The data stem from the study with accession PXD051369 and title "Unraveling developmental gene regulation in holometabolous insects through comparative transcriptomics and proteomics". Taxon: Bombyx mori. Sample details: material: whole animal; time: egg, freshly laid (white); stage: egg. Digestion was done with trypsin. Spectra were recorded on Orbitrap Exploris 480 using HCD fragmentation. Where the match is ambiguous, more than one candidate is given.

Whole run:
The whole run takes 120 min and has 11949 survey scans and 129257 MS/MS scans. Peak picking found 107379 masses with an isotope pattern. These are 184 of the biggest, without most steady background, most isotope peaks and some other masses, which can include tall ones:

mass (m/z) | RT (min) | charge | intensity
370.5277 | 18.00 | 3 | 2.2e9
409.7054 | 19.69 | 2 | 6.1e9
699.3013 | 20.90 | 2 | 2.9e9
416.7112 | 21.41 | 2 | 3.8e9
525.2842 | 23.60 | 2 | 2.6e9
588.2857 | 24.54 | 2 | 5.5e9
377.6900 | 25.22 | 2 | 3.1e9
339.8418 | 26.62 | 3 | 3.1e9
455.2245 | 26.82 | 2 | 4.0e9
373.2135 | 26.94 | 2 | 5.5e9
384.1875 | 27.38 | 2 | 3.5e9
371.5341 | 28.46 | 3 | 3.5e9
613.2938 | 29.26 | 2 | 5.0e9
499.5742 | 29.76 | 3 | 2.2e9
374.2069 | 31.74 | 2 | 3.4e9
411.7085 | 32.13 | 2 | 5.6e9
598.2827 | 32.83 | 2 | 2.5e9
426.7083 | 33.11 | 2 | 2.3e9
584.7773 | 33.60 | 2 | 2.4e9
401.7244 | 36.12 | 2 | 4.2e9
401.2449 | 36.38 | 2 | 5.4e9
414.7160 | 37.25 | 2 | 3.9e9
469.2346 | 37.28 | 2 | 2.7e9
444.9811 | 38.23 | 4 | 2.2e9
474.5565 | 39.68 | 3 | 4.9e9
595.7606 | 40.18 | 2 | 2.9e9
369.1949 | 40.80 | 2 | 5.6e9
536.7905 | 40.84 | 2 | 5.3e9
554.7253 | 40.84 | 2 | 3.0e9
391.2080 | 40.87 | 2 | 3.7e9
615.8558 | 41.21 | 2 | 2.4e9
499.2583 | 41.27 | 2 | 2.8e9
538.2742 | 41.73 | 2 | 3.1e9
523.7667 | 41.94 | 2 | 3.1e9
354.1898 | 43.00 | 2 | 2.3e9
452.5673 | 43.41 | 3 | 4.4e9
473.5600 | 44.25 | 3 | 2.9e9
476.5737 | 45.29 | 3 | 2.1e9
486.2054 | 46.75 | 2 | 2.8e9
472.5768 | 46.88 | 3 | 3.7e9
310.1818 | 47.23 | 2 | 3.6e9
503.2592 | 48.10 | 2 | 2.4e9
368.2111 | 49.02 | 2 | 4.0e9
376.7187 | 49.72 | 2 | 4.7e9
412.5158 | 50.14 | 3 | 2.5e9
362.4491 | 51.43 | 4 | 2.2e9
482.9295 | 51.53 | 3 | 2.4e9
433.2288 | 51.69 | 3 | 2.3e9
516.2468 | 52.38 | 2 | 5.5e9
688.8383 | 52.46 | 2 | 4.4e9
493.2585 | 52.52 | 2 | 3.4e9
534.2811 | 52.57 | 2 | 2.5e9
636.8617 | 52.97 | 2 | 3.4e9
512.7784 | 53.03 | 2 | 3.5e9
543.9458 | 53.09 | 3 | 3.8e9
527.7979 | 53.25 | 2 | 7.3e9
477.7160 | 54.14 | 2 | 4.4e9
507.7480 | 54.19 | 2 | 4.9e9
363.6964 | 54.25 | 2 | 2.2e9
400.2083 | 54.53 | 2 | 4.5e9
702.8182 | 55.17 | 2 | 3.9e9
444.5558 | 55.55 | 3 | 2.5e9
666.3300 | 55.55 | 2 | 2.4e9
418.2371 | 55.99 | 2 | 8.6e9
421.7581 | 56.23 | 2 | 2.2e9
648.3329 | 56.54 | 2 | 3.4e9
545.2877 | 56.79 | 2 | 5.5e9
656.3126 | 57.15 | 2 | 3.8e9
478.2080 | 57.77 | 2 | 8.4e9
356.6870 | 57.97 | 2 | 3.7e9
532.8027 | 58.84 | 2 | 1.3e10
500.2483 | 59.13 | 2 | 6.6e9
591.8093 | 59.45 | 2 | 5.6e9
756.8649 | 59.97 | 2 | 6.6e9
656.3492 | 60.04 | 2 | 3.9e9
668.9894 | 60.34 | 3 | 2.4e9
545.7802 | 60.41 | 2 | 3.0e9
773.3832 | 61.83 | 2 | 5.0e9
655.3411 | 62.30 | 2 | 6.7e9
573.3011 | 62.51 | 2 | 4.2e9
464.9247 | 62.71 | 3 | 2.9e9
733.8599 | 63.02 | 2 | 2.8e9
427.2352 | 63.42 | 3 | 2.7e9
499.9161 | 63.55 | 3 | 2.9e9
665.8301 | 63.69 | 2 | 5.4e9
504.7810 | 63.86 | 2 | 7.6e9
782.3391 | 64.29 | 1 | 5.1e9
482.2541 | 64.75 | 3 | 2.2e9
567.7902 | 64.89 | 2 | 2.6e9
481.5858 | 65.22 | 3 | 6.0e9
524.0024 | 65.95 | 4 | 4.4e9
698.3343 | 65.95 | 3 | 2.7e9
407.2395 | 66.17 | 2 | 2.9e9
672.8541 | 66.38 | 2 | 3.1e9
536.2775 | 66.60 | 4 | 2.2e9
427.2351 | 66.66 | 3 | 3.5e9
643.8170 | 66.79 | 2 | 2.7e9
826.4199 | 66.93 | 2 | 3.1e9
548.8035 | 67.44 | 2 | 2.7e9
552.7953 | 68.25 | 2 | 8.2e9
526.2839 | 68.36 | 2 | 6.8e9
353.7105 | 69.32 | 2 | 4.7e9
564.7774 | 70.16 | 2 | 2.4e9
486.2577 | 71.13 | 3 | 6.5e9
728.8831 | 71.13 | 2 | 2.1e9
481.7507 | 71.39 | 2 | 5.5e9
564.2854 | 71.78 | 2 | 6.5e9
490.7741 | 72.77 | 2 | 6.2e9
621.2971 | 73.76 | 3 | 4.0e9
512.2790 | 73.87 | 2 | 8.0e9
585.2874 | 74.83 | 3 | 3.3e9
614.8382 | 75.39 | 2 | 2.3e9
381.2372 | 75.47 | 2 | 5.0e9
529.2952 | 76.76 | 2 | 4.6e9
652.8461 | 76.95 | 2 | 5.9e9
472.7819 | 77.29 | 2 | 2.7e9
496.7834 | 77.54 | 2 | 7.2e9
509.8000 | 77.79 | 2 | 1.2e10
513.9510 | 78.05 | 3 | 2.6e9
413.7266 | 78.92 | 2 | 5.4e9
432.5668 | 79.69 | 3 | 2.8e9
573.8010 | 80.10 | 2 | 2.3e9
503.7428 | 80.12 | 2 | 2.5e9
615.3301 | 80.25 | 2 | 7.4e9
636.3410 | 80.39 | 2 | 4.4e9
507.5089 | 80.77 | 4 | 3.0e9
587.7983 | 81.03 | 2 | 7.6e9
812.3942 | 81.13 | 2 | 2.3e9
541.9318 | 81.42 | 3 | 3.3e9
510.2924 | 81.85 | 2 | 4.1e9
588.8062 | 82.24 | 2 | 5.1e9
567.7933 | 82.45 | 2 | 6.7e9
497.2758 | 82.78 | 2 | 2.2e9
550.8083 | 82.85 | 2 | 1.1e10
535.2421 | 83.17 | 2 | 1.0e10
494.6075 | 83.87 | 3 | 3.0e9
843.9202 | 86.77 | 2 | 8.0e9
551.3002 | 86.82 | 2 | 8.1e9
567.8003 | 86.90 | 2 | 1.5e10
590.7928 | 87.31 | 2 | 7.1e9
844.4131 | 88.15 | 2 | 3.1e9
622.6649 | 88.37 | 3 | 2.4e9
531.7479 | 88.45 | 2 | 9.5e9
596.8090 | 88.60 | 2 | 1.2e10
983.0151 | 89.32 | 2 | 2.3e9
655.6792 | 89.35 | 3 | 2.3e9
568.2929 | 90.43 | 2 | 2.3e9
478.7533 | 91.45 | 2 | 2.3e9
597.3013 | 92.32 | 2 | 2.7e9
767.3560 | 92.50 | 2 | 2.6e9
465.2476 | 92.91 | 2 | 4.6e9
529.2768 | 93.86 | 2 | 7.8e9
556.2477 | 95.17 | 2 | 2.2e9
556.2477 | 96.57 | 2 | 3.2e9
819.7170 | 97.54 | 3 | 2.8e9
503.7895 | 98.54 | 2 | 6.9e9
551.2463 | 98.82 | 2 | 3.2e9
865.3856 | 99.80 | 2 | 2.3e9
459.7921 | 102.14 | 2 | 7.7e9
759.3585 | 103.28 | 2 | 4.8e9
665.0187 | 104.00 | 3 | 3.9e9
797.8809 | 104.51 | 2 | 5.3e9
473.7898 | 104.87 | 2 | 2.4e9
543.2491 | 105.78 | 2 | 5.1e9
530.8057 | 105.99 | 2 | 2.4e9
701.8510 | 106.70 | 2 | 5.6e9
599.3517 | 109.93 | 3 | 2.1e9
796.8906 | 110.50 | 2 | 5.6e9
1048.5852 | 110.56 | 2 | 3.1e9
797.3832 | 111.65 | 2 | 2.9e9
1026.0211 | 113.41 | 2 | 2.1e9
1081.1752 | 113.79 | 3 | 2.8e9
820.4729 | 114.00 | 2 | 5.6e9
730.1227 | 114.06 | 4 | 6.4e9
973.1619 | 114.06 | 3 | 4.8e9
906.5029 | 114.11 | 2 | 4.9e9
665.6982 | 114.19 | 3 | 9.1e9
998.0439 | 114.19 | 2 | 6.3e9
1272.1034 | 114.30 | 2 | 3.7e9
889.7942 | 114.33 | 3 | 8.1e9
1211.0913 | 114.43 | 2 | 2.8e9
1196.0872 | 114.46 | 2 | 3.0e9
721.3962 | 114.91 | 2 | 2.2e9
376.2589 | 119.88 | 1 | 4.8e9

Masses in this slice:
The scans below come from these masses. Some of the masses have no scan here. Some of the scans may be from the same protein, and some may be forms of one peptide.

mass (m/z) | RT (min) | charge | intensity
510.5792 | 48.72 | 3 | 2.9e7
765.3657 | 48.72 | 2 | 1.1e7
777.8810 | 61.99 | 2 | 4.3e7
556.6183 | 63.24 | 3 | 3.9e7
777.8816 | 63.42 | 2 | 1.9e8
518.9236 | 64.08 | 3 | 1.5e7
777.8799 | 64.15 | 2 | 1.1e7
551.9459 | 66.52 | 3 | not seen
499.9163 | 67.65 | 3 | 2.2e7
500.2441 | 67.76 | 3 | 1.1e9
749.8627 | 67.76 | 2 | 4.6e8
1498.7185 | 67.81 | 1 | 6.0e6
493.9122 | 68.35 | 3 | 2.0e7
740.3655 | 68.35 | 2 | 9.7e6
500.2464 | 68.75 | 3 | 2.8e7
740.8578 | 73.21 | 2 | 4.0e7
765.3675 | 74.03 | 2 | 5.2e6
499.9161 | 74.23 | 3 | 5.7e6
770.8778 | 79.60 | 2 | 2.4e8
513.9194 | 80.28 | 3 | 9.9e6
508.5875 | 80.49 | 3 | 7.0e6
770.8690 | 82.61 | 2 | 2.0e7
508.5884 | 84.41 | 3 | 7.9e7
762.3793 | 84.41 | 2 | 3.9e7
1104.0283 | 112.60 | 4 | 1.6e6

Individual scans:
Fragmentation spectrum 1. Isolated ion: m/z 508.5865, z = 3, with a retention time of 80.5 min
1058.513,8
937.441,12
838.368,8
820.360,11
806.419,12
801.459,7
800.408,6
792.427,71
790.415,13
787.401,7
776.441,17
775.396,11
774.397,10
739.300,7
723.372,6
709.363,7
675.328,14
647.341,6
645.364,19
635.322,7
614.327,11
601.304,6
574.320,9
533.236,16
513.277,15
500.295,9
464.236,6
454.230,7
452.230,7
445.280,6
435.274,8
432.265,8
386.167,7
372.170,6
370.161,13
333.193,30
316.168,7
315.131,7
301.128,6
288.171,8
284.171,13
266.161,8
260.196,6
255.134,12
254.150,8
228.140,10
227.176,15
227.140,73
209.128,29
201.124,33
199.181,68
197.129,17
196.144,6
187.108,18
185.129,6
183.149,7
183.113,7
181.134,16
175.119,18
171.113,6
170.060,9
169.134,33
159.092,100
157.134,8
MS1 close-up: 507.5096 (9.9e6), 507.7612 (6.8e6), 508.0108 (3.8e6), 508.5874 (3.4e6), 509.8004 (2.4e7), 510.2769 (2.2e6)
Candidate: (+26.02)-EVDINHGDSVVWK, low, 55%
Source protein: Egg-specific protein (693022, Q17219), if the peptide is right
Fragment assignments: 159.092 (imm(W)), 227.140 (a2), 255.134 (b2), 316.168 (y2-NH3), 333.193 (y2), 370.161 (b3), 432.265 (y3), 464.236 (y8++), 635.322 (y11++), 790.415 (y7)

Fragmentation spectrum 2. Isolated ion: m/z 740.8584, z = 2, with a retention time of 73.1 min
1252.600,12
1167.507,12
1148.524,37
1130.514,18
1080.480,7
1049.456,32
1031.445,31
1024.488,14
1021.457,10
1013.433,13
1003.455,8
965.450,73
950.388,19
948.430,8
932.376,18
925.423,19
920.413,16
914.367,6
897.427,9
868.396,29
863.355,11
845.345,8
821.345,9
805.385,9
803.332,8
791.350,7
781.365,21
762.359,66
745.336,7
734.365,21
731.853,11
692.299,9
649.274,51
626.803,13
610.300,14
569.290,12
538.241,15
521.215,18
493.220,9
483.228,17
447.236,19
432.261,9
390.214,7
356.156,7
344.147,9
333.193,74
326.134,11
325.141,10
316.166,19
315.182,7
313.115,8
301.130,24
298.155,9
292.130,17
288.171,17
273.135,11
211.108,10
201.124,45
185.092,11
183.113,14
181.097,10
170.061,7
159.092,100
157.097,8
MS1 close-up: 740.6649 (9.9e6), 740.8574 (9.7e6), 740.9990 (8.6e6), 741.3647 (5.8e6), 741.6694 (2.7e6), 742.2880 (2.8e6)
Candidate: EVDIN(-17.03)HGDSVVWK, moderate, 70%
Source protein: Egg-specific protein (693022, Q17219), if the peptide is right
Fragment assignments: 159.092 (imm(W)), 201.124 (a2), 211.108 (b2-H2O), 315.182 (y2-H2O), 316.166 (y2-NH3), 326.134 (b3-H2O), 333.193 (y2), 344.147 (b3), 432.261 (y3), 569.290 (y10++), 626.803 (y11++), 731.853 (p-H2O++), 845.345 (b8-H2O), 863.355 (b8), 932.376 (b9-H2O), 950.388 (b9), 1021.457 (a10), 1024.488 (y9), 1031.445 (b10-H2O), 1049.456 (b10), 1130.514 (b11-H2O), 1148.524 (b11), 1252.600 (y11)

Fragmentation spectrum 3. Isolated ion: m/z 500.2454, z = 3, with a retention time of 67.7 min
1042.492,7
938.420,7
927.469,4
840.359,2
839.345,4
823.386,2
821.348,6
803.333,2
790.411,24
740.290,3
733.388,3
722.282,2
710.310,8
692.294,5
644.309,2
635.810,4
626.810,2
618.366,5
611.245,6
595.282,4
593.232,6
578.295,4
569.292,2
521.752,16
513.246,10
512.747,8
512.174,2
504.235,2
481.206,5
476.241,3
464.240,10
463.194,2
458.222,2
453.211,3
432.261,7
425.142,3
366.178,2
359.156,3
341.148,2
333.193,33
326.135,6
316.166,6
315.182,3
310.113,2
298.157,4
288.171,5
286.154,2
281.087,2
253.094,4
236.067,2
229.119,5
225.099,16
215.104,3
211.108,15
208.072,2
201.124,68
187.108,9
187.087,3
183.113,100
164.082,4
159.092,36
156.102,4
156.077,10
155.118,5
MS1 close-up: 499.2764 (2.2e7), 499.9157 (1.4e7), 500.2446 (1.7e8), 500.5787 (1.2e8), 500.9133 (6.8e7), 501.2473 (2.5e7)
Candidate: EVDIN(+0.98)HGDSVVWK, very high, 99%
Source protein: Egg-specific protein (693022, Q17219)
Fragment assignments: 159.092 (imm(W)), 187.108 (int. SV), 201.124 (a2), 211.108 (b2-H2O), 215.104 (int. VD), 225.099 (int. N(+0.98)H-CO), 229.119 (b2), 253.094 (int. N(+0.98)H), 286.154 (int. VW), 310.113 (int. N(+0.98)HG), 315.182 (y2-H2O), 316.166 (y2-NH3), 326.135 (b3-H2O), 333.193 (y2), 359.156 (int. GDSV), 366.178 (int. IN(+0.98)H), 425.142 (int. N(+0.98)HGD), 432.261 (y3), 464.240 (y8++), 481.206 (int. DIN(+0.98)H), 512.747 (y9-H2O++), 513.246 (y9-H2O++ iso1), 521.752 (y9++), 569.292 (y10-H2O++), 578.295 (y10++), 618.366 (y5), 635.810 (y11++), 692.294 (b6-NH3), 733.388 (y6), 790.411 (y7), 927.469 (y8), 1042.492 (y9)

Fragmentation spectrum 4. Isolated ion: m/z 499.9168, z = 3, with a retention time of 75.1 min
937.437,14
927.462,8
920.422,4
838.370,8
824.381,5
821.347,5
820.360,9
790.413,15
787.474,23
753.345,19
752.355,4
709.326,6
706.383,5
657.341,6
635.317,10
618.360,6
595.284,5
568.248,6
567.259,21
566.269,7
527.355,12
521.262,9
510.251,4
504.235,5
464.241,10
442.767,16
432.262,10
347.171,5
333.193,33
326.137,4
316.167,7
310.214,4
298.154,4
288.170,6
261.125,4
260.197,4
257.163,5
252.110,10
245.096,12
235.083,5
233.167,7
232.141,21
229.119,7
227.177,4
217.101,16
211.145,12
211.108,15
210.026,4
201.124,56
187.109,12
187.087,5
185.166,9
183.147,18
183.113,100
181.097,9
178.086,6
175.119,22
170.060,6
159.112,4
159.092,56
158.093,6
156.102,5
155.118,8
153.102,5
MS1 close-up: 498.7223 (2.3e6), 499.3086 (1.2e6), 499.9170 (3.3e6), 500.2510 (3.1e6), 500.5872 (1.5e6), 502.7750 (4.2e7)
Compared with scan 3, the neutral mass is about 0.99 Da lighter. The peaks in common include scan 3's b2, y2, y3, y5, y7, y8 and y8++. Shifted by that mass, divided by the ion's charge: that scan's y9++ to 521.262, y11++ to 635.317.
Candidate: EVDINHGDSVVWK, very high, 99%
Source protein: Egg-specific protein (693022, Q17219)
Fragment assignments: 159.092 (imm(W)), 201.124 (a2), 211.108 (b2-H2O), 229.119 (b2), 316.167 (y2-NH3), 326.137 (b3-H2O), 333.193 (y2), 432.262 (y3), 464.241 (y8++), 521.262 (y9++), 618.360 (y5), 635.317 (y11++), 790.413 (y7), 927.462 (y8)

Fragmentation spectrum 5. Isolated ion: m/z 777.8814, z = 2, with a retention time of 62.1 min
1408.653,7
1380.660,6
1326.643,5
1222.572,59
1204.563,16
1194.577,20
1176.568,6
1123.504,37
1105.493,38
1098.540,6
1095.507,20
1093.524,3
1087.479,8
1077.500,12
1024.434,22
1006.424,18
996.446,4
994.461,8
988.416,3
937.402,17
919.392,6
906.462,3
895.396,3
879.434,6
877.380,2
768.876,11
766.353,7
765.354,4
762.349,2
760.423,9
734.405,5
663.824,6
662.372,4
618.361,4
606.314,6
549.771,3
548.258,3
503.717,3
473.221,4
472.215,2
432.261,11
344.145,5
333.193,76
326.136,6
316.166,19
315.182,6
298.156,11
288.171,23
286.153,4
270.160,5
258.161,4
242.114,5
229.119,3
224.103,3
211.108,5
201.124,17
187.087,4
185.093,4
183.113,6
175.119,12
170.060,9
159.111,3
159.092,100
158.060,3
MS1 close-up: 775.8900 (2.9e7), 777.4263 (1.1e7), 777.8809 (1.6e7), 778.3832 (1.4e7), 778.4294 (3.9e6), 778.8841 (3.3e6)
Relative to scan 4, the neutral mass is about 57.02 Da heavier. The peaks in common include that scan's b2, y2, y3 and y5. Shifted by that mass, divided by the ion's charge: that scan's y9++ to 549.771, y11++ to 663.824.
Candidate: EVDINH(+57.02)GDSVVWK, moderate, 70%
Source protein: Egg-specific protein (693022, Q17219), if the peptide is right
Fragment assignments: 159.092 (imm(W)), 201.124 (a2), 211.108 (b2-H2O), 229.119 (b2), 258.161 (int. VW-CO), 286.153 (int. VW), 315.182 (y2-H2O), 316.166 (y2-NH3), 326.136 (b3-H2O), 333.193 (y2), 344.145 (b3), 432.261 (y3), 503.717 (b9-H2O++), 549.771 (y9++), 606.314 (y10++), 618.361 (y5), 663.824 (y11++), 765.354 (b6), 768.876 (p-H2O++), 919.392 (b8-H2O), 937.402 (b8), 996.446 (a9), 1006.424 (b9-H2O), 1024.434 (b9), 1095.507 (a10), 1098.540 (y9), 1105.493 (b10-H2O), 1123.504 (b10), 1194.577 (a11), 1204.563 (b11-H2O), 1222.572 (b11), 1326.643 (y11), 1380.660 (a12), 1408.653 (b12)

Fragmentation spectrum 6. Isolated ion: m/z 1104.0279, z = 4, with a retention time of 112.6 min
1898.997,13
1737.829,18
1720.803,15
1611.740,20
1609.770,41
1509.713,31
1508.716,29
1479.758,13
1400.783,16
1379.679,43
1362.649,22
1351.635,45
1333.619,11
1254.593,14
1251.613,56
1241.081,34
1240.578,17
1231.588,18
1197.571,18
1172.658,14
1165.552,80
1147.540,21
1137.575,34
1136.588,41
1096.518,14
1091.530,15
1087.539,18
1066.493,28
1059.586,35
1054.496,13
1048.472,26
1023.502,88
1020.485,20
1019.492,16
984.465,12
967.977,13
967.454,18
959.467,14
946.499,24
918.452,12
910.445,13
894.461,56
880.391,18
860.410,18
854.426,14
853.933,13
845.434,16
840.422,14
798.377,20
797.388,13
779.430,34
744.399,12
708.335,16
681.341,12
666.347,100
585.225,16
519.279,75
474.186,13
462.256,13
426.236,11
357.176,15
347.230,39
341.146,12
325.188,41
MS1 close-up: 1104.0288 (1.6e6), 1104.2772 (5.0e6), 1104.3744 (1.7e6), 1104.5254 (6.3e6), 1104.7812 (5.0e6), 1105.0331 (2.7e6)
Candidate: EVDINHGDSVVWKNIEMASGPNSPVQTEQDIEDIFGDSLK, very high, 99%
Source protein: Egg-specific protein (693022, Q17219)
Fragment assignments: 325.188 (int. PVQ), 347.230 (y3), 357.176 (int. NIE), 426.236 (int. PVQT), 462.256 (y4), 474.186 (int. TEQD), 519.279 (y5), 666.347 (y6), 681.341 (y12-H2O++), 708.335 (b6), 779.430 (y7), 797.388 (b14++), 798.377 (b22+++), 853.933 (b15++), 860.410 (y15-H2O++), 880.391 (b8), 894.461 (y8), 910.445 (y16-NH3++), 918.452 (b16++), 1019.492 (b18++), 1023.502 (y9), 1048.472 (b10-H2O), 1054.496 (b19-NH3++), 1066.493 (b10), 1091.530 (b20++), 1136.588 (y10), 1147.540 (b11-H2O), 1165.552 (b11), 1231.588 (b23-H2O++), 1240.578 (b23++), 1241.081 (b23++ iso1), 1251.613 (y11), 1333.619 (b12-H2O), 1351.635 (b12), 1362.649 (y12-NH3), 1379.679 (y12), 1508.716 (y13), 1509.713 (y13 iso1), 1609.770 (y14), 1720.803 (y15-NH3), 1737.829 (y15)

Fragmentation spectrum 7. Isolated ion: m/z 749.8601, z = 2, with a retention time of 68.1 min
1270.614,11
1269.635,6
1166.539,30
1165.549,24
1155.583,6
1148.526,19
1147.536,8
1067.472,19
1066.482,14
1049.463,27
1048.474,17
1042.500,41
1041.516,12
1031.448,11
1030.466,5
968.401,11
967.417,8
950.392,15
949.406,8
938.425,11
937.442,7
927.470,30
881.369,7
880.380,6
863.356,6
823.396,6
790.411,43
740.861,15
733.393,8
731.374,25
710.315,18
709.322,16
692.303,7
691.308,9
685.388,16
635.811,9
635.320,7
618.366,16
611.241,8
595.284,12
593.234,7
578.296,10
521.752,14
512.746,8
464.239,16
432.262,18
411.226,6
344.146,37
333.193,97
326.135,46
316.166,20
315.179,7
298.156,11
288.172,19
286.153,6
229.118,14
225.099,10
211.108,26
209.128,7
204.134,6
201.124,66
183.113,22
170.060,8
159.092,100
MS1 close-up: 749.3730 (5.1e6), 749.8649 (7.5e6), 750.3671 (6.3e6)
The same neutral mass as scan 3, in a different charge state and at about the same time. The peaks in common include that scan's y6, y7, y8, y8++, y9, y9++, y10++ and y11++.
Candidate: EVDIN(+0.98)HGDSVVWK, very high, 99%
Source protein: Egg-specific protein (693022, Q17219)
Fragment assignments: 159.092 (imm(W)), 201.124 (a2), 211.108 (b2-H2O), 229.118 (b2), 316.166 (y2-NH3), 326.135 (b3-H2O), 333.193 (y2), 344.146 (b3), 432.262 (y3), 464.239 (y8++), 512.746 (y9-H2O++), 521.752 (y9++), 578.296 (y10++), 618.366 (y5), 635.811 (y11++), 691.308 (b6-H2O), 709.322 (b6), 733.393 (y6), 740.861 (p-H2O++), 790.411 (y7), 863.356 (b8-H2O), 881.369 (b8), 927.470 (y8), 950.392 (b9-H2O), 968.401 (b9), 1042.500 (y9), 1049.463 (b10-H2O), 1067.472 (b10), 1148.526 (b11-H2O), 1155.583 (y10), 1166.539 (b11), 1270.614 (y11)

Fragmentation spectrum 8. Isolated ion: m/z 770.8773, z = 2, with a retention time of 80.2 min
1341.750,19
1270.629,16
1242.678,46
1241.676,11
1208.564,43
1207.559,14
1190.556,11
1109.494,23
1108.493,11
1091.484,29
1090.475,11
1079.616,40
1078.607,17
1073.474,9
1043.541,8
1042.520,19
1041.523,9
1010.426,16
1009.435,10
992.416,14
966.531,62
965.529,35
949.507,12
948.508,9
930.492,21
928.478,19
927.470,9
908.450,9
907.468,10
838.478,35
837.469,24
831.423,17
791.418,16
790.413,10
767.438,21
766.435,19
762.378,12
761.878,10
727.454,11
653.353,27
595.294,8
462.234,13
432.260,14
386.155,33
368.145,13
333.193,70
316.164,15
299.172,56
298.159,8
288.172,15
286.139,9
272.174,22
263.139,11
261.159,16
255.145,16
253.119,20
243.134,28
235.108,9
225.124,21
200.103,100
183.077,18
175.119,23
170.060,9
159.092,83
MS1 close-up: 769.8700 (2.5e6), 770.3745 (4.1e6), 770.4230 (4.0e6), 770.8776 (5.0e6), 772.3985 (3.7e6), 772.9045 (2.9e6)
Compared with scan 4, this peptide measures about 43.01 Da heavier. Recurring here: that scan's y2, y3, y7 and y8.
Candidate: (+43.01)-EVDINHGDSVVWK, moderate, 70%
Source protein: Egg-specific protein (693022, Q17219), if the peptide is right
Fragment assignments: 159.092 (imm(W)), 316.164 (y2-NH3), 333.193 (y2), 432.260 (y3), 761.878 (p-H2O++), 762.378 (p-NH3++), 790.413 (y7), 927.470 (y8), 992.416 (b9-H2O), 1010.426 (b9), 1041.523 (y9), 1091.484 (b10-H2O), 1109.494 (b10), 1190.556 (b11-H2O), 1208.564 (b11)

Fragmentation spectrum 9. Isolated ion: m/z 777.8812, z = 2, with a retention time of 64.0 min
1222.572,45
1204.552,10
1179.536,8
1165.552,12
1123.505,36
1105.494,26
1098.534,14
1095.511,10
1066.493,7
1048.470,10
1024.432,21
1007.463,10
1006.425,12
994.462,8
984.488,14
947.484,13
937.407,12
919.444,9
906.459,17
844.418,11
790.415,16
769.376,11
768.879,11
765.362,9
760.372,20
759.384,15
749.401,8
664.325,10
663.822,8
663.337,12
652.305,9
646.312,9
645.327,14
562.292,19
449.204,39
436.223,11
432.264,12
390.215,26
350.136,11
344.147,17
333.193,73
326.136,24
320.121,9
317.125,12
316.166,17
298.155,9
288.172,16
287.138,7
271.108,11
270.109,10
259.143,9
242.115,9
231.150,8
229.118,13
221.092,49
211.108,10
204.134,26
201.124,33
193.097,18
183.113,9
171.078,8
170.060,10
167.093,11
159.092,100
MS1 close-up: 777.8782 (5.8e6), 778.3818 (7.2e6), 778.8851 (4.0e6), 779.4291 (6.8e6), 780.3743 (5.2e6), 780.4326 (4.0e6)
Compared with scan 4, this peptide measures about 57.02 Da heavier. The peaks in common include scan 4's b2, y2, y3 and y7. Shifted by that mass, divided by the ion's charge: scan 4's y8 to 984.488, y11++ to 663.822.
Candidate: EVDINH(+57.02)GDSVVWK, moderate, 75%
Source protein: Egg-specific protein (693022, Q17219), if the peptide is right
Fragment assignments: 159.092 (imm(W)), 201.124 (a2), 211.108 (b2-H2O), 229.118 (b2), 316.166 (y2-NH3), 326.136 (b3-H2O), 333.193 (y2), 344.147 (b3), 432.264 (y3), 663.822 (y11++), 664.325 (y11++ iso1), 765.362 (b6), 768.879 (p-H2O++), 769.376 (p-NH3++), 790.415 (y7), 937.407 (b8), 984.488 (y8), 1006.425 (b9-H2O), 1024.432 (b9), 1095.511 (a10), 1098.534 (y9), 1105.494 (b10-H2O), 1123.505 (b10), 1204.552 (b11-H2O), 1222.572 (b11)

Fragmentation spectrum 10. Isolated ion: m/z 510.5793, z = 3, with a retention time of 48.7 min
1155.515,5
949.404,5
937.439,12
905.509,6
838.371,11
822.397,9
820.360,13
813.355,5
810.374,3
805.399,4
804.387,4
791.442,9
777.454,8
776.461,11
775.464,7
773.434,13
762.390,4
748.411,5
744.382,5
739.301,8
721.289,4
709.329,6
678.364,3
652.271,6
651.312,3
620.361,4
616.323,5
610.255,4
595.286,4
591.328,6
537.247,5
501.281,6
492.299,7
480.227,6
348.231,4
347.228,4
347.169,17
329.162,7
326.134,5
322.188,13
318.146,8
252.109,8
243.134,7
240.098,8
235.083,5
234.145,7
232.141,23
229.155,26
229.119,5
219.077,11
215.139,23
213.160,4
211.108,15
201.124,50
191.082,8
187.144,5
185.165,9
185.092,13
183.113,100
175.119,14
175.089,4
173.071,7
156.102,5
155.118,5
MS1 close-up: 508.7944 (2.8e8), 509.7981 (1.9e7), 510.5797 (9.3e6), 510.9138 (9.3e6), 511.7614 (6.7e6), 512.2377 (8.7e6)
Candidate: EVDINHGDSVVW(+31.99)K, very low, 35%
Source protein: Egg-specific protein (693022, Q17219), if the peptide is right
Fragment assignments: 201.124 (a2), 211.108 (b2-H2O), 229.119 (b2), 326.134 (b3-H2O), 347.169 (y2-H2O), 480.227 (y8++), 537.247 (y9++), 651.312 (y11++), 804.387 (y7-H2O), 822.397 (y7), 949.404 (b9-H2O)

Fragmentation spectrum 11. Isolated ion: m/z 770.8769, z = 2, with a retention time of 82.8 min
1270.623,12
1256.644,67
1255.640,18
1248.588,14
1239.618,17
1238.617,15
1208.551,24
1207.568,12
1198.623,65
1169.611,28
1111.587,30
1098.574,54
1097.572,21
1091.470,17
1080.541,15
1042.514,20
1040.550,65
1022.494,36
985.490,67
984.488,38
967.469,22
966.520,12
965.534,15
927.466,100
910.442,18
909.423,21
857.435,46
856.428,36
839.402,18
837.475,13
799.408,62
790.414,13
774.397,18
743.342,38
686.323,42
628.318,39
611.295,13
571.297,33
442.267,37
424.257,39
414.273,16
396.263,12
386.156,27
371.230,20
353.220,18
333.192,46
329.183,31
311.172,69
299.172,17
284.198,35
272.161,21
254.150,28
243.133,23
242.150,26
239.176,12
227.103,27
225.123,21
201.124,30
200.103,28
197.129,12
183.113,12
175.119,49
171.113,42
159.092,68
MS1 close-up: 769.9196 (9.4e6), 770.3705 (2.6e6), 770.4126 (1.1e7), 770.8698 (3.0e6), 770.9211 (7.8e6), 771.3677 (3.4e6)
Candidate: no reliable match

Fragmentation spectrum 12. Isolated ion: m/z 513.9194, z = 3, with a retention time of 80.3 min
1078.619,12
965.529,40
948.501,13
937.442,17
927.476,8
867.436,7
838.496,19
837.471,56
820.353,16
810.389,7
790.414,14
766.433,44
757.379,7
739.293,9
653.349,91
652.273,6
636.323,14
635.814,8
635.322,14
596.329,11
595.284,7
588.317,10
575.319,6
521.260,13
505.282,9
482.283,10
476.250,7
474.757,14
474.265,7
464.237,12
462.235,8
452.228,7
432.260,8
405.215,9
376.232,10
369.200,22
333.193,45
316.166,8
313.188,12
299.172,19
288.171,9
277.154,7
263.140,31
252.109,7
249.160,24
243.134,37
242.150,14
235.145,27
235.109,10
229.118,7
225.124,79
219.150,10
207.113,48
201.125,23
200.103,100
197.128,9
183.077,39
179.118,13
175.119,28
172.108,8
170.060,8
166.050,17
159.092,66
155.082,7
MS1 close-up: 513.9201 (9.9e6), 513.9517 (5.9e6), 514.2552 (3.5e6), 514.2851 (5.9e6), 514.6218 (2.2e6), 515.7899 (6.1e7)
Relative to scan 4, the neutral mass is about 42.01 Da heavier. Recurring here: scan 4's y2, y3, y7, y8, y8++, y9++ and y11++.
Candidate: (+42.01)-EVDINHGDSVVWK, moderate, 70%
Source protein: Egg-specific protein (693022, Q17219), if the peptide is right
Fragment assignments: 159.092 (imm(W)), 243.134 (a2), 316.166 (y2-NH3), 333.193 (y2), 432.260 (y3), 464.237 (y8++), 521.260 (y9++), 595.284 (b5-H2O), 635.322 (y11++), 790.414 (y7), 927.476 (y8)

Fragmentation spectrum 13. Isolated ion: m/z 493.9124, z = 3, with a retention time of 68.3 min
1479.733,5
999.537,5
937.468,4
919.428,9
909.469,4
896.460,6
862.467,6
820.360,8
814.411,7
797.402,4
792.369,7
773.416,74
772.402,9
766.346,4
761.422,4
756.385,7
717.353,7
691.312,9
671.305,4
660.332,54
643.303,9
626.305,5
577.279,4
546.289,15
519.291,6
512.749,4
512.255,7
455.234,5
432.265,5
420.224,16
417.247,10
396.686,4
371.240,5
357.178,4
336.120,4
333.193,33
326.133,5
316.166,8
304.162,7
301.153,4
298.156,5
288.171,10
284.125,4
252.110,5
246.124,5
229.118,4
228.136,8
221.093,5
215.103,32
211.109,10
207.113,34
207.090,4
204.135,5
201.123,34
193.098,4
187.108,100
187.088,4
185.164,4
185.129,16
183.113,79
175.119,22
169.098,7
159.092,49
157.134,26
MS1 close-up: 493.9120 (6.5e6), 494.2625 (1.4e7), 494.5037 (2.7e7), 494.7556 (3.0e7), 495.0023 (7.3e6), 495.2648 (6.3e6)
Candidate: EVDINHGD(-18.01)SVVWK, low, 45% or EVDINHGDS(-18.01)VVWK, very low, 30%
Source protein: Egg-specific protein (693022, Q17219), if the peptide is right
Fragment assignments under the best match: 159.092 (imm(W)), 201.123 (a2), 211.109 (b2-H2O), 229.118 (b2), 284.125 (int. D(-18.01)SV), 316.166 (y2-NH3), 326.133 (b3-H2O), 333.193 (y2), 432.265 (y3), 455.234 (y8++), 512.255 (y9++), 626.305 (y11++), 691.312 (b6-NH3), 772.402 (y7), 909.469 (y8), 1479.733 (p)

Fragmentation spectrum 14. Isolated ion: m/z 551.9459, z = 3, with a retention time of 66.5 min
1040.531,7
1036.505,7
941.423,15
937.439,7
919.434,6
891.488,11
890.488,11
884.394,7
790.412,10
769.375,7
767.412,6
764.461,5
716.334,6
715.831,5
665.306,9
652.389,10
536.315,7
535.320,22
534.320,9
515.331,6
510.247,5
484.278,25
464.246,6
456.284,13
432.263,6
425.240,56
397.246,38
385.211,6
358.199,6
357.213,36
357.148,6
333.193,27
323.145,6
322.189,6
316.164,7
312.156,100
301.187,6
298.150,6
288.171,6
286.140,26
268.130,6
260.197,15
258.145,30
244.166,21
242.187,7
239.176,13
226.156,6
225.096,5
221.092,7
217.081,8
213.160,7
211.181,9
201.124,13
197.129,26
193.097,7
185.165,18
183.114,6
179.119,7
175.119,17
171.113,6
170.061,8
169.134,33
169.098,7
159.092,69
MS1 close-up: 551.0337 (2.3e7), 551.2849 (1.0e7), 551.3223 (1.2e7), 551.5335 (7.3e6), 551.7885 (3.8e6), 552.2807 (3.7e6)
Candidate: K(+27.99)EVDINHGDSVVWK, low, 40%
Source protein: Egg-specific protein (693022, Q17219), if the peptide is right
Fragment assignments: 159.092 (imm(W)), 258.145 (a2), 268.130 (b2-H2O), 286.140 (b2), 316.164 (y2-NH3), 333.193 (y2), 357.213 (a3), 358.199 (y6-H2O++), 385.211 (b3), 432.263 (y3), 464.246 (y8++), 790.412 (y7)

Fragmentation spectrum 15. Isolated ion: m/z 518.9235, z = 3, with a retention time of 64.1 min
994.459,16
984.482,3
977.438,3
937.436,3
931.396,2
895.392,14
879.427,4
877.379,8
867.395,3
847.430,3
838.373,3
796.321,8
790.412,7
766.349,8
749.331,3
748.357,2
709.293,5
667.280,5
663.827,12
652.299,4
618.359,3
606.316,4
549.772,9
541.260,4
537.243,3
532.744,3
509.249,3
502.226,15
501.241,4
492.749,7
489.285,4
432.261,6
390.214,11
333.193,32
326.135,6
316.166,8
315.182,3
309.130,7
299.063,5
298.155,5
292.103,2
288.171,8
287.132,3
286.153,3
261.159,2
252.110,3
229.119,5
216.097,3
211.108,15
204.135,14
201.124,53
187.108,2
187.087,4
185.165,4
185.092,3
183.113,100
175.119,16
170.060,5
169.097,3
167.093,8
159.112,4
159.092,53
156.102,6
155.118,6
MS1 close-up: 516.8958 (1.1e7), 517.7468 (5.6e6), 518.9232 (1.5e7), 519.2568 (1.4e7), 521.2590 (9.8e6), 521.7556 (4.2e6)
Candidate: EVDINHGD(+57.02)SVVWK, very low, 35% or EVDINH(+57.02)GDSVVWK, very low, 35%
Source protein: Egg-specific protein (693022, Q17219), if the peptide is right
Fragment assignments under the best match: 159.092 (imm(W)), 201.124 (a2), 211.108 (b2-H2O), 229.119 (b2), 309.130 (int. NHG), 315.182 (y2-H2O), 316.166 (y2-NH3), 326.135 (b3-H2O), 333.193 (y2), 432.261 (y3), 492.749 (y8++), 541.260 (y9-NH3++), 549.772 (y9++), 606.316 (y10++), 618.359 (y5), 663.827 (y11++), 790.412 (y6), 847.430 (y7), 984.482 (y8)

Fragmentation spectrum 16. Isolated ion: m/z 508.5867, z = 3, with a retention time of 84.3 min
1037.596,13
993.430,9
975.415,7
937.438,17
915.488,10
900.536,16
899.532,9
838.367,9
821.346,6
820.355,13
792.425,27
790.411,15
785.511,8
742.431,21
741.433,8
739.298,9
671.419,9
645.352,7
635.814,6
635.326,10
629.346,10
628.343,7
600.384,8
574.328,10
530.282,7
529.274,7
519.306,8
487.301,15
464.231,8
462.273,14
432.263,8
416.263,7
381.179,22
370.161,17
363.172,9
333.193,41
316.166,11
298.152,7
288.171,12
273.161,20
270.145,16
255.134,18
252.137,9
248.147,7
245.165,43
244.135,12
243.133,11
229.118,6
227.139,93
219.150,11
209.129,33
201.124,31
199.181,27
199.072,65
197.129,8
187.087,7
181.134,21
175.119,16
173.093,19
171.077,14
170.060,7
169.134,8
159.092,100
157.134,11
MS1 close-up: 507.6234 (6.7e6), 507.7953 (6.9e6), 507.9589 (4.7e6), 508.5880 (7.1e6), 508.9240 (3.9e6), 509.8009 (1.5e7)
Against scan 4, this peptide measures about 26.01 Da heavier. The peaks in common include that scan's y2, y3, y7, y8++ and y11++. Shifted by that mass: that scan's b2 to 255.134.
Candidate: (+26.02)-EVDINHGDSVVWK, high, 85%
Source protein: Egg-specific protein (693022, Q17219)
Fragment assignments: 159.092 (imm(W)), 227.139 (a2), 255.134 (b2), 316.166 (y2-NH3), 333.193 (y2), 370.161 (b3), 432.263 (y3), 464.231 (y8++), 635.326 (y11++), 790.411 (y7), 975.415 (b9-H2O), 993.430 (b9)

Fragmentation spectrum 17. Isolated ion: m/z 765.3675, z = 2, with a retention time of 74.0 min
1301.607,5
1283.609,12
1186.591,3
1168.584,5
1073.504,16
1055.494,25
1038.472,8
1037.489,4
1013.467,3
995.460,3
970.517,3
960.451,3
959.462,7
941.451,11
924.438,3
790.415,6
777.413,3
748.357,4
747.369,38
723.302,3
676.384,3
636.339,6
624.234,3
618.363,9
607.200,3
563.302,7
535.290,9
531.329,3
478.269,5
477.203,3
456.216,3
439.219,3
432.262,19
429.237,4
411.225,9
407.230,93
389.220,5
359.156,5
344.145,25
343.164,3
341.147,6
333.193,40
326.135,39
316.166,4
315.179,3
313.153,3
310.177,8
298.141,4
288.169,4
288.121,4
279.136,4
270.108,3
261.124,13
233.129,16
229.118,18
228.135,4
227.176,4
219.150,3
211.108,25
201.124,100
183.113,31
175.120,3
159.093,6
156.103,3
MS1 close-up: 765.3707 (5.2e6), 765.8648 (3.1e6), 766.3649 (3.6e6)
Candidate: unknown

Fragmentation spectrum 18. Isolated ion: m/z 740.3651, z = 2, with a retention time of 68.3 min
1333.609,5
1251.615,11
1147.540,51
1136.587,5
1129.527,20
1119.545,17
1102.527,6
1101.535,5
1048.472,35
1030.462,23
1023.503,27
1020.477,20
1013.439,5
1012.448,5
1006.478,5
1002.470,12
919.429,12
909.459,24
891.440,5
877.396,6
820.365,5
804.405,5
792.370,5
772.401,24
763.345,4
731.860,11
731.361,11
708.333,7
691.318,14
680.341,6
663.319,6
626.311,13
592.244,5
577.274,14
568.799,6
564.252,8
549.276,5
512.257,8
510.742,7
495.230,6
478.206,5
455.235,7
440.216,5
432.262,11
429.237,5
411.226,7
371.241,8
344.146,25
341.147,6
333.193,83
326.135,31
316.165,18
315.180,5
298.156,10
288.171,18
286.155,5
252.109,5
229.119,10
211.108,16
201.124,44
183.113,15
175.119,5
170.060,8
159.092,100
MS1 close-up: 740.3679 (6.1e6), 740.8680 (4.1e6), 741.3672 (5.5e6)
Against scan 4, the neutral mass is about 18.01 Da lighter. The peaks in common include scan 4's b2, y2 and y3. Moved by the same mass, divided by the ion's charge: scan 4's y7 to 772.401, y8 to 909.459, y8++ to 455.235, y9++ to 512.257, y11++ to 626.311.
Candidate: EVDINHGD(-18.01)SVVWK, low, 50% or EVDINHGDS(-18.01)VVWK, very low, 35%
Source protein: Egg-specific protein (693022, Q17219)
Fragment assignments under the best match: 159.092 (imm(W)), 201.124 (a2), 211.108 (b2-H2O), 229.119 (b2), 252.109 (int. NH), 286.155 (int. VW), 315.180 (y2-H2O), 316.165 (y2-NH3), 326.135 (b3-H2O), 333.193 (y2), 341.147 (int. GD(-18.01)SV), 344.146 (b3), 432.262 (y3), 455.235 (y8++), 512.257 (y9++), 568.799 (y10++), 626.311 (y11++), 680.341 (a6), 708.333 (b6), 731.361 (p-H2O++), 731.860 (p-NH3++), 772.401 (y7), 909.459 (y8), 1006.478 (y9-NH3), 1020.477 (a10), 1023.503 (y9), 1030.462 (b10-H2O), 1048.472 (b10), 1119.545 (a11), 1129.527 (b11-H2O), 1136.587 (y10), 1147.540 (b11), 1251.615 (y11), 1333.609 (b12)

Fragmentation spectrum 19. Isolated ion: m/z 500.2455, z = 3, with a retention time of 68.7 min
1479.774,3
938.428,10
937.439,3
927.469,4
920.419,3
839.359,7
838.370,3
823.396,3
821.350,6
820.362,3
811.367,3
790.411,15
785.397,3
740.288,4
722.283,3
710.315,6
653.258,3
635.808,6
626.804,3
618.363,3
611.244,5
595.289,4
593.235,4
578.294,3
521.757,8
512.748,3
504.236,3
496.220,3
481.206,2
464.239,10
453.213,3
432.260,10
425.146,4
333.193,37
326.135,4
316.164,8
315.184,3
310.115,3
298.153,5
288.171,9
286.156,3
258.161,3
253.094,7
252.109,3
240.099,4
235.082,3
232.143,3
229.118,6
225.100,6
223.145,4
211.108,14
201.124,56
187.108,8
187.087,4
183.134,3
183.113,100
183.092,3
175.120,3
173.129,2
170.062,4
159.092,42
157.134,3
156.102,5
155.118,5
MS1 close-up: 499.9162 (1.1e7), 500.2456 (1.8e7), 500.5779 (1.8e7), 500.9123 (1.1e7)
Same precursor as scan 3. Recurring here: scan 3's y3, y5, y7, y8, y8++, y9++, y10++ and y11++.
Candidate: EVDIN(+0.98)HGDSVVWK, very high, 99%
Source protein: Egg-specific protein (693022, Q17219)
Fragment assignments: 159.092 (imm(W)), 187.108 (int. SV), 201.124 (a2), 211.108 (b2-H2O), 225.100 (int. N(+0.98)H-CO), 229.118 (b2), 253.094 (int. N(+0.98)H), 258.161 (int. VW-CO), 286.156 (int. VW), 310.115 (int. N(+0.98)HG), 315.184 (y2-H2O), 316.164 (y2-NH3), 326.135 (b3-H2O), 333.193 (y2), 425.146 (int. N(+0.98)HGD), 432.260 (y3), 464.239 (y8++), 481.206 (int. DIN(+0.98)H), 512.748 (y9-H2O++), 521.757 (y9++), 578.294 (y10++), 618.363 (y5), 626.804 (y11-H2O++), 635.808 (y11++), 790.411 (y7), 927.469 (y8)

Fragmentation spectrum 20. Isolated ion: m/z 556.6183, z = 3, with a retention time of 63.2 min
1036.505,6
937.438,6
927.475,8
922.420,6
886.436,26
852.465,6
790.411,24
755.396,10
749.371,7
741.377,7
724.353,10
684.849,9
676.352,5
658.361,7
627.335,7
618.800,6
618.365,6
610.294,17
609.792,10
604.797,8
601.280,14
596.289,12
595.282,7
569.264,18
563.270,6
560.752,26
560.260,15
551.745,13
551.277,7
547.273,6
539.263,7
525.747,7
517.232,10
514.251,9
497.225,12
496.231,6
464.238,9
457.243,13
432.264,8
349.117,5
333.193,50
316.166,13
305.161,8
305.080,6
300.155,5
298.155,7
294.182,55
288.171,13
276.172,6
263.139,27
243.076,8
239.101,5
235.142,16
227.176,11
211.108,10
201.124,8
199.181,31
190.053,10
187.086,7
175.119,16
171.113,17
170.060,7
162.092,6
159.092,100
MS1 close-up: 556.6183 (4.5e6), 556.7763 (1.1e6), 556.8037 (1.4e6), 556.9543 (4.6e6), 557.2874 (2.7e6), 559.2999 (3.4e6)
Compared with scan 4, this peptide measures about 170.10 Da heavier. Shared peaks include scan 4's y2, y3, y5, y7, y8 and y8++.
Candidate: (+42.01)-KEVDINHGDSVVWK, high, 90%
Source protein: Egg-specific protein (693022, Q17219)
Fragment assignments: 159.092 (imm(W)), 171.113 (b1), 300.155 (b2), 316.166 (y2-NH3), 333.193 (y2), 432.264 (y3), 464.238 (y8++), 497.225 (b4-NH3), 514.251 (b4), 517.232 (b9-NH3++), 525.747 (b9++), 560.260 (b10-H2O++), 560.752 (b10-NH3++), 569.264 (b10++), 609.792 (b11-H2O++), 618.365 (y5), 618.800 (b11++), 627.335 (b5), 684.849 (y12++), 724.353 (b6-NH3), 741.377 (b6), 749.371 (y13++), 790.411 (y7), 927.475 (y8)

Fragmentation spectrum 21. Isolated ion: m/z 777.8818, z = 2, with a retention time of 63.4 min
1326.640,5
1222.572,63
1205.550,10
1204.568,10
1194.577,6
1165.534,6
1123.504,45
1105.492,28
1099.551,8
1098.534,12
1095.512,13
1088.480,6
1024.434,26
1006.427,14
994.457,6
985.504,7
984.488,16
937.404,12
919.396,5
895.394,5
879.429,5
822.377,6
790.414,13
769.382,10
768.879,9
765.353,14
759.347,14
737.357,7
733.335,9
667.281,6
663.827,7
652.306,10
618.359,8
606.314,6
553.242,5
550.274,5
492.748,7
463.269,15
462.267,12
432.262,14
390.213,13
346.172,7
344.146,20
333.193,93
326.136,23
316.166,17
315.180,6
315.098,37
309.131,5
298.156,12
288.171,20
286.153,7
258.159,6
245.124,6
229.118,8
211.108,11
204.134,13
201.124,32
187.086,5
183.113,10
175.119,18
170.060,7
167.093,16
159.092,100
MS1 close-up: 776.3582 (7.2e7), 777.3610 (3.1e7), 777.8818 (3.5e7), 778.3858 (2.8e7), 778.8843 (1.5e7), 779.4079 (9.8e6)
Against scan 4, the neutral mass is about 57.02 Da heavier. The peaks in common include that scan's b2, y2, y3, y5 and y7. Moved by the same mass, divided by the ion's charge: that scan's y8 to 984.488, y8++ to 492.748, y11++ to 663.827.
Candidate: EVDINH(+57.02)GDSVVWK, moderate, 75%
Source protein: Egg-specific protein (693022, Q17219), if the peptide is right
Fragment assignments: 159.092 (imm(W)), 201.124 (a2), 211.108 (b2-H2O), 229.118 (b2), 258.159 (int. VW-CO), 286.153 (int. VW), 309.131 (int. NH(+57.02)), 315.180 (y2-H2O), 316.166 (y2-NH3), 326.136 (b3-H2O), 333.193 (y2), 344.146 (b3), 432.262 (y3), 492.748 (y8++), 606.314 (y10++), 618.359 (y5), 663.827 (y11++), 737.357 (a6), 765.353 (b6), 768.879 (p-H2O++), 769.382 (p-H2O++ iso1), 790.414 (y7), 822.377 (b7), 919.396 (b8-H2O), 937.404 (b8), 984.488 (y8), 1006.427 (b9-H2O), 1024.434 (b9), 1095.512 (a10), 1098.534 (y9), 1105.492 (b10-H2O), 1123.504 (b10), 1194.577 (a11), 1204.568 (b11-H2O), 1205.550 (b11-NH3), 1222.572 (b11), 1326.640 (y11)

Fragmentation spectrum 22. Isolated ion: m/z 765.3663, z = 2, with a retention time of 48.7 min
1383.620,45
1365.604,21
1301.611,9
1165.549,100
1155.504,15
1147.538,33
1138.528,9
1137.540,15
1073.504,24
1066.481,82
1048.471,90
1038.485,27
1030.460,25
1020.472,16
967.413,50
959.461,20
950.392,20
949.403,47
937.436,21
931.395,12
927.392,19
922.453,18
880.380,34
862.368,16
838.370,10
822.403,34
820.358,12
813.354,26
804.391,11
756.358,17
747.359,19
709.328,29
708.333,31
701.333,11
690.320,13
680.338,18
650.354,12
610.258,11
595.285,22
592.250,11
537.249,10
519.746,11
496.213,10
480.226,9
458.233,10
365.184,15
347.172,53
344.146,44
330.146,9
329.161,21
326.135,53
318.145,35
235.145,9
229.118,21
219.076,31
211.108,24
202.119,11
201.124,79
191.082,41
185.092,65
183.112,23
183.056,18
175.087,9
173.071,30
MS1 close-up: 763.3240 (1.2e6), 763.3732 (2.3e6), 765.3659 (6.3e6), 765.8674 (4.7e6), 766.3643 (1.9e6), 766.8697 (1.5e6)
Relative to scan 4, the neutral mass is about 31.99 Da heavier. The peaks in common include that scan's b2. Shifted by that mass, divided by the ion's charge: scan 4's y2 to 365.184, y5 to 650.354, y7 to 822.403, y8 to 959.461, y9++ to 537.249.
Candidate: EVDINHGDSVVW(+31.99)K, low, 55%
Source protein: Egg-specific protein (693022, Q17219), if the peptide is right
Fragment assignments: 201.124 (a2), 211.108 (b2-H2O), 229.118 (b2), 318.145 (int. VW(+31.99)), 326.135 (b3-H2O), 344.146 (b3), 347.172 (y2-H2O), 365.184 (y2), 537.249 (y9++), 650.354 (y5), 680.338 (a6), 690.320 (b6-H2O), 708.333 (b6), 756.358 (p-H2O++), 804.391 (y7-H2O), 822.403 (y7), 862.368 (b8-H2O), 880.380 (b8), 949.403 (b9-H2O), 950.392 (b9-NH3), 959.461 (y8), 967.413 (b9), 1038.485 (a10), 1048.471 (b10-H2O), 1066.481 (b10), 1073.504 (y9), 1147.538 (b11-H2O), 1165.549 (b11), 1301.611 (y11), 1365.604 (b12-H2O), 1383.620 (b12)

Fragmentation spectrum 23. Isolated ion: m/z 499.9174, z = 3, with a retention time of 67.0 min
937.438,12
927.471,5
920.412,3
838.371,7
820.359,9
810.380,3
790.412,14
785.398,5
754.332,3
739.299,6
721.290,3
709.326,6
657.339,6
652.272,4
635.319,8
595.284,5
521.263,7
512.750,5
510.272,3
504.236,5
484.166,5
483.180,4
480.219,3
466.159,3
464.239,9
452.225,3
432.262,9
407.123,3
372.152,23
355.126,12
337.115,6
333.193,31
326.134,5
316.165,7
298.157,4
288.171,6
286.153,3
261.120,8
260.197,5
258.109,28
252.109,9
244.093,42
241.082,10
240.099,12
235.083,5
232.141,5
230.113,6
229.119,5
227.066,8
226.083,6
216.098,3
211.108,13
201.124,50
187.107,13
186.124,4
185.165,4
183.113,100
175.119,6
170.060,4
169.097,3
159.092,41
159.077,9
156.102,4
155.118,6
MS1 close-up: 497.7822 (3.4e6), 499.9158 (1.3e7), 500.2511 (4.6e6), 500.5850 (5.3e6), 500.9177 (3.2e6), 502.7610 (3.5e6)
Same precursor as scan 4, but 8 min earlier. The peaks in common include that scan's b2, y2, y3, y7, y8, y8++, y9++ and y11++.
Candidate: EVDINHGDSVVWK, very high, 99%
Source protein: Egg-specific protein (693022, Q17219)
Fragment assignments: 159.092 (imm(W)), 201.124 (a2), 211.108 (b2-H2O), 229.119 (b2), 316.165 (y2-NH3), 326.134 (b3-H2O), 333.193 (y2), 432.262 (y3), 464.239 (y8++), 480.219 (int. DINH), 512.750 (y9-NH3++), 521.263 (y9++), 635.319 (y11++), 790.412 (y7), 927.471 (y8)

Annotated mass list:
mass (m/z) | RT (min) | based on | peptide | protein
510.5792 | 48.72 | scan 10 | EVDINHGDSVVW(+31.99)K (only a guess) | Egg-specific protein (Q17219), if the peptide is right
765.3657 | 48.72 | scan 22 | EVDINHGDSVVW(+31.99)K (uncertain) | Egg-specific protein (Q17219), if the peptide is right
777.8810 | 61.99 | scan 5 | EVDINH(+57.02)GDSVVWK (uncertain) | Egg-specific protein (Q17219), if the peptide is right
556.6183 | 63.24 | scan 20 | (+42.01)-KEVDINHGDSVVWK | Egg-specific protein (Q17219)
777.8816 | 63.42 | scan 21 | EVDINH(+57.02)GDSVVWK (uncertain) | Egg-specific protein (Q17219), if the peptide is right
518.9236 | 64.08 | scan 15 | EVDINHGD(+57.02)SVVWK (only a guess) | Egg-specific protein (Q17219), if the peptide is right
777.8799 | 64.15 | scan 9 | EVDINH(+57.02)GDSVVWK (uncertain) | Egg-specific protein (Q17219), if the peptide is right
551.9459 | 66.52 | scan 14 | K(+27.99)EVDINHGDSVVWK (only a guess) | Egg-specific protein (Q17219), if the peptide is right
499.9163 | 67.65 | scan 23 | EVDINHGDSVVWK | Egg-specific protein (Q17219)
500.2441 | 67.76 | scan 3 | EVDIN(+0.98)HGDSVVWK | Egg-specific protein (Q17219)
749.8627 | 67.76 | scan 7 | EVDIN(+0.98)HGDSVVWK | Egg-specific protein (Q17219)
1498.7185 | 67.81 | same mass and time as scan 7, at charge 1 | EVDIN(+0.98)HGDSVVWK | Egg-specific protein (Q17219)
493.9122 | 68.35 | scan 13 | EVDINHGD(-18.01)SVVWK (only a guess) | Egg-specific protein (Q17219), if the peptide is right
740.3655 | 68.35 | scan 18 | EVDINHGD(-18.01)SVVWK (site uncertain) | Egg-specific protein (Q17219)
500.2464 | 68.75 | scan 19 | EVDIN(+0.98)HGDSVVWK | Egg-specific protein (Q17219)
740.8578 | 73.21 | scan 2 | EVDIN(-17.03)HGDSVVWK (uncertain) | Egg-specific protein (Q17219), if the peptide is right
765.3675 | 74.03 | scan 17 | not assigned | -
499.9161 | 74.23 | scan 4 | EVDINHGDSVVWK | Egg-specific protein (Q17219)
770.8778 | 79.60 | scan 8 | (+43.01)-EVDINHGDSVVWK (uncertain) | Egg-specific protein (Q17219), if the peptide is right
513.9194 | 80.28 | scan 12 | (+42.01)-EVDINHGDSVVWK (uncertain) | Egg-specific protein (Q17219), if the peptide is right
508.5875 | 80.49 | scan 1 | (+26.02)-EVDINHGDSVVWK (uncertain) | Egg-specific protein (Q17219), if the peptide is right
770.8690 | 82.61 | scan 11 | not assigned | -
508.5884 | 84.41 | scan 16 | (+26.02)-EVDINHGDSVVWK | Egg-specific protein (Q17219)
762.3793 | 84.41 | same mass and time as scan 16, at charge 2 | (+26.02)-EVDINHGDSVVWK | Egg-specific protein (Q17219)
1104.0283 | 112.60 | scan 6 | EVDINHGDSVVWKNIEMASGPNSPVQTEQDIEDIFGDSLK | Egg-specific protein (Q17219)

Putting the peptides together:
- Scans 3, 4, 6, 7, 16, 18, 19, 20 and 23: 3 peptides of Egg-specific protein (693022, Q17219). These scans cover residues 119-159 of its 559 residues. Scans 1, 2, 5, 8, 9, 10, 12, 13, 14, 15, 21 and 22 may belong here too.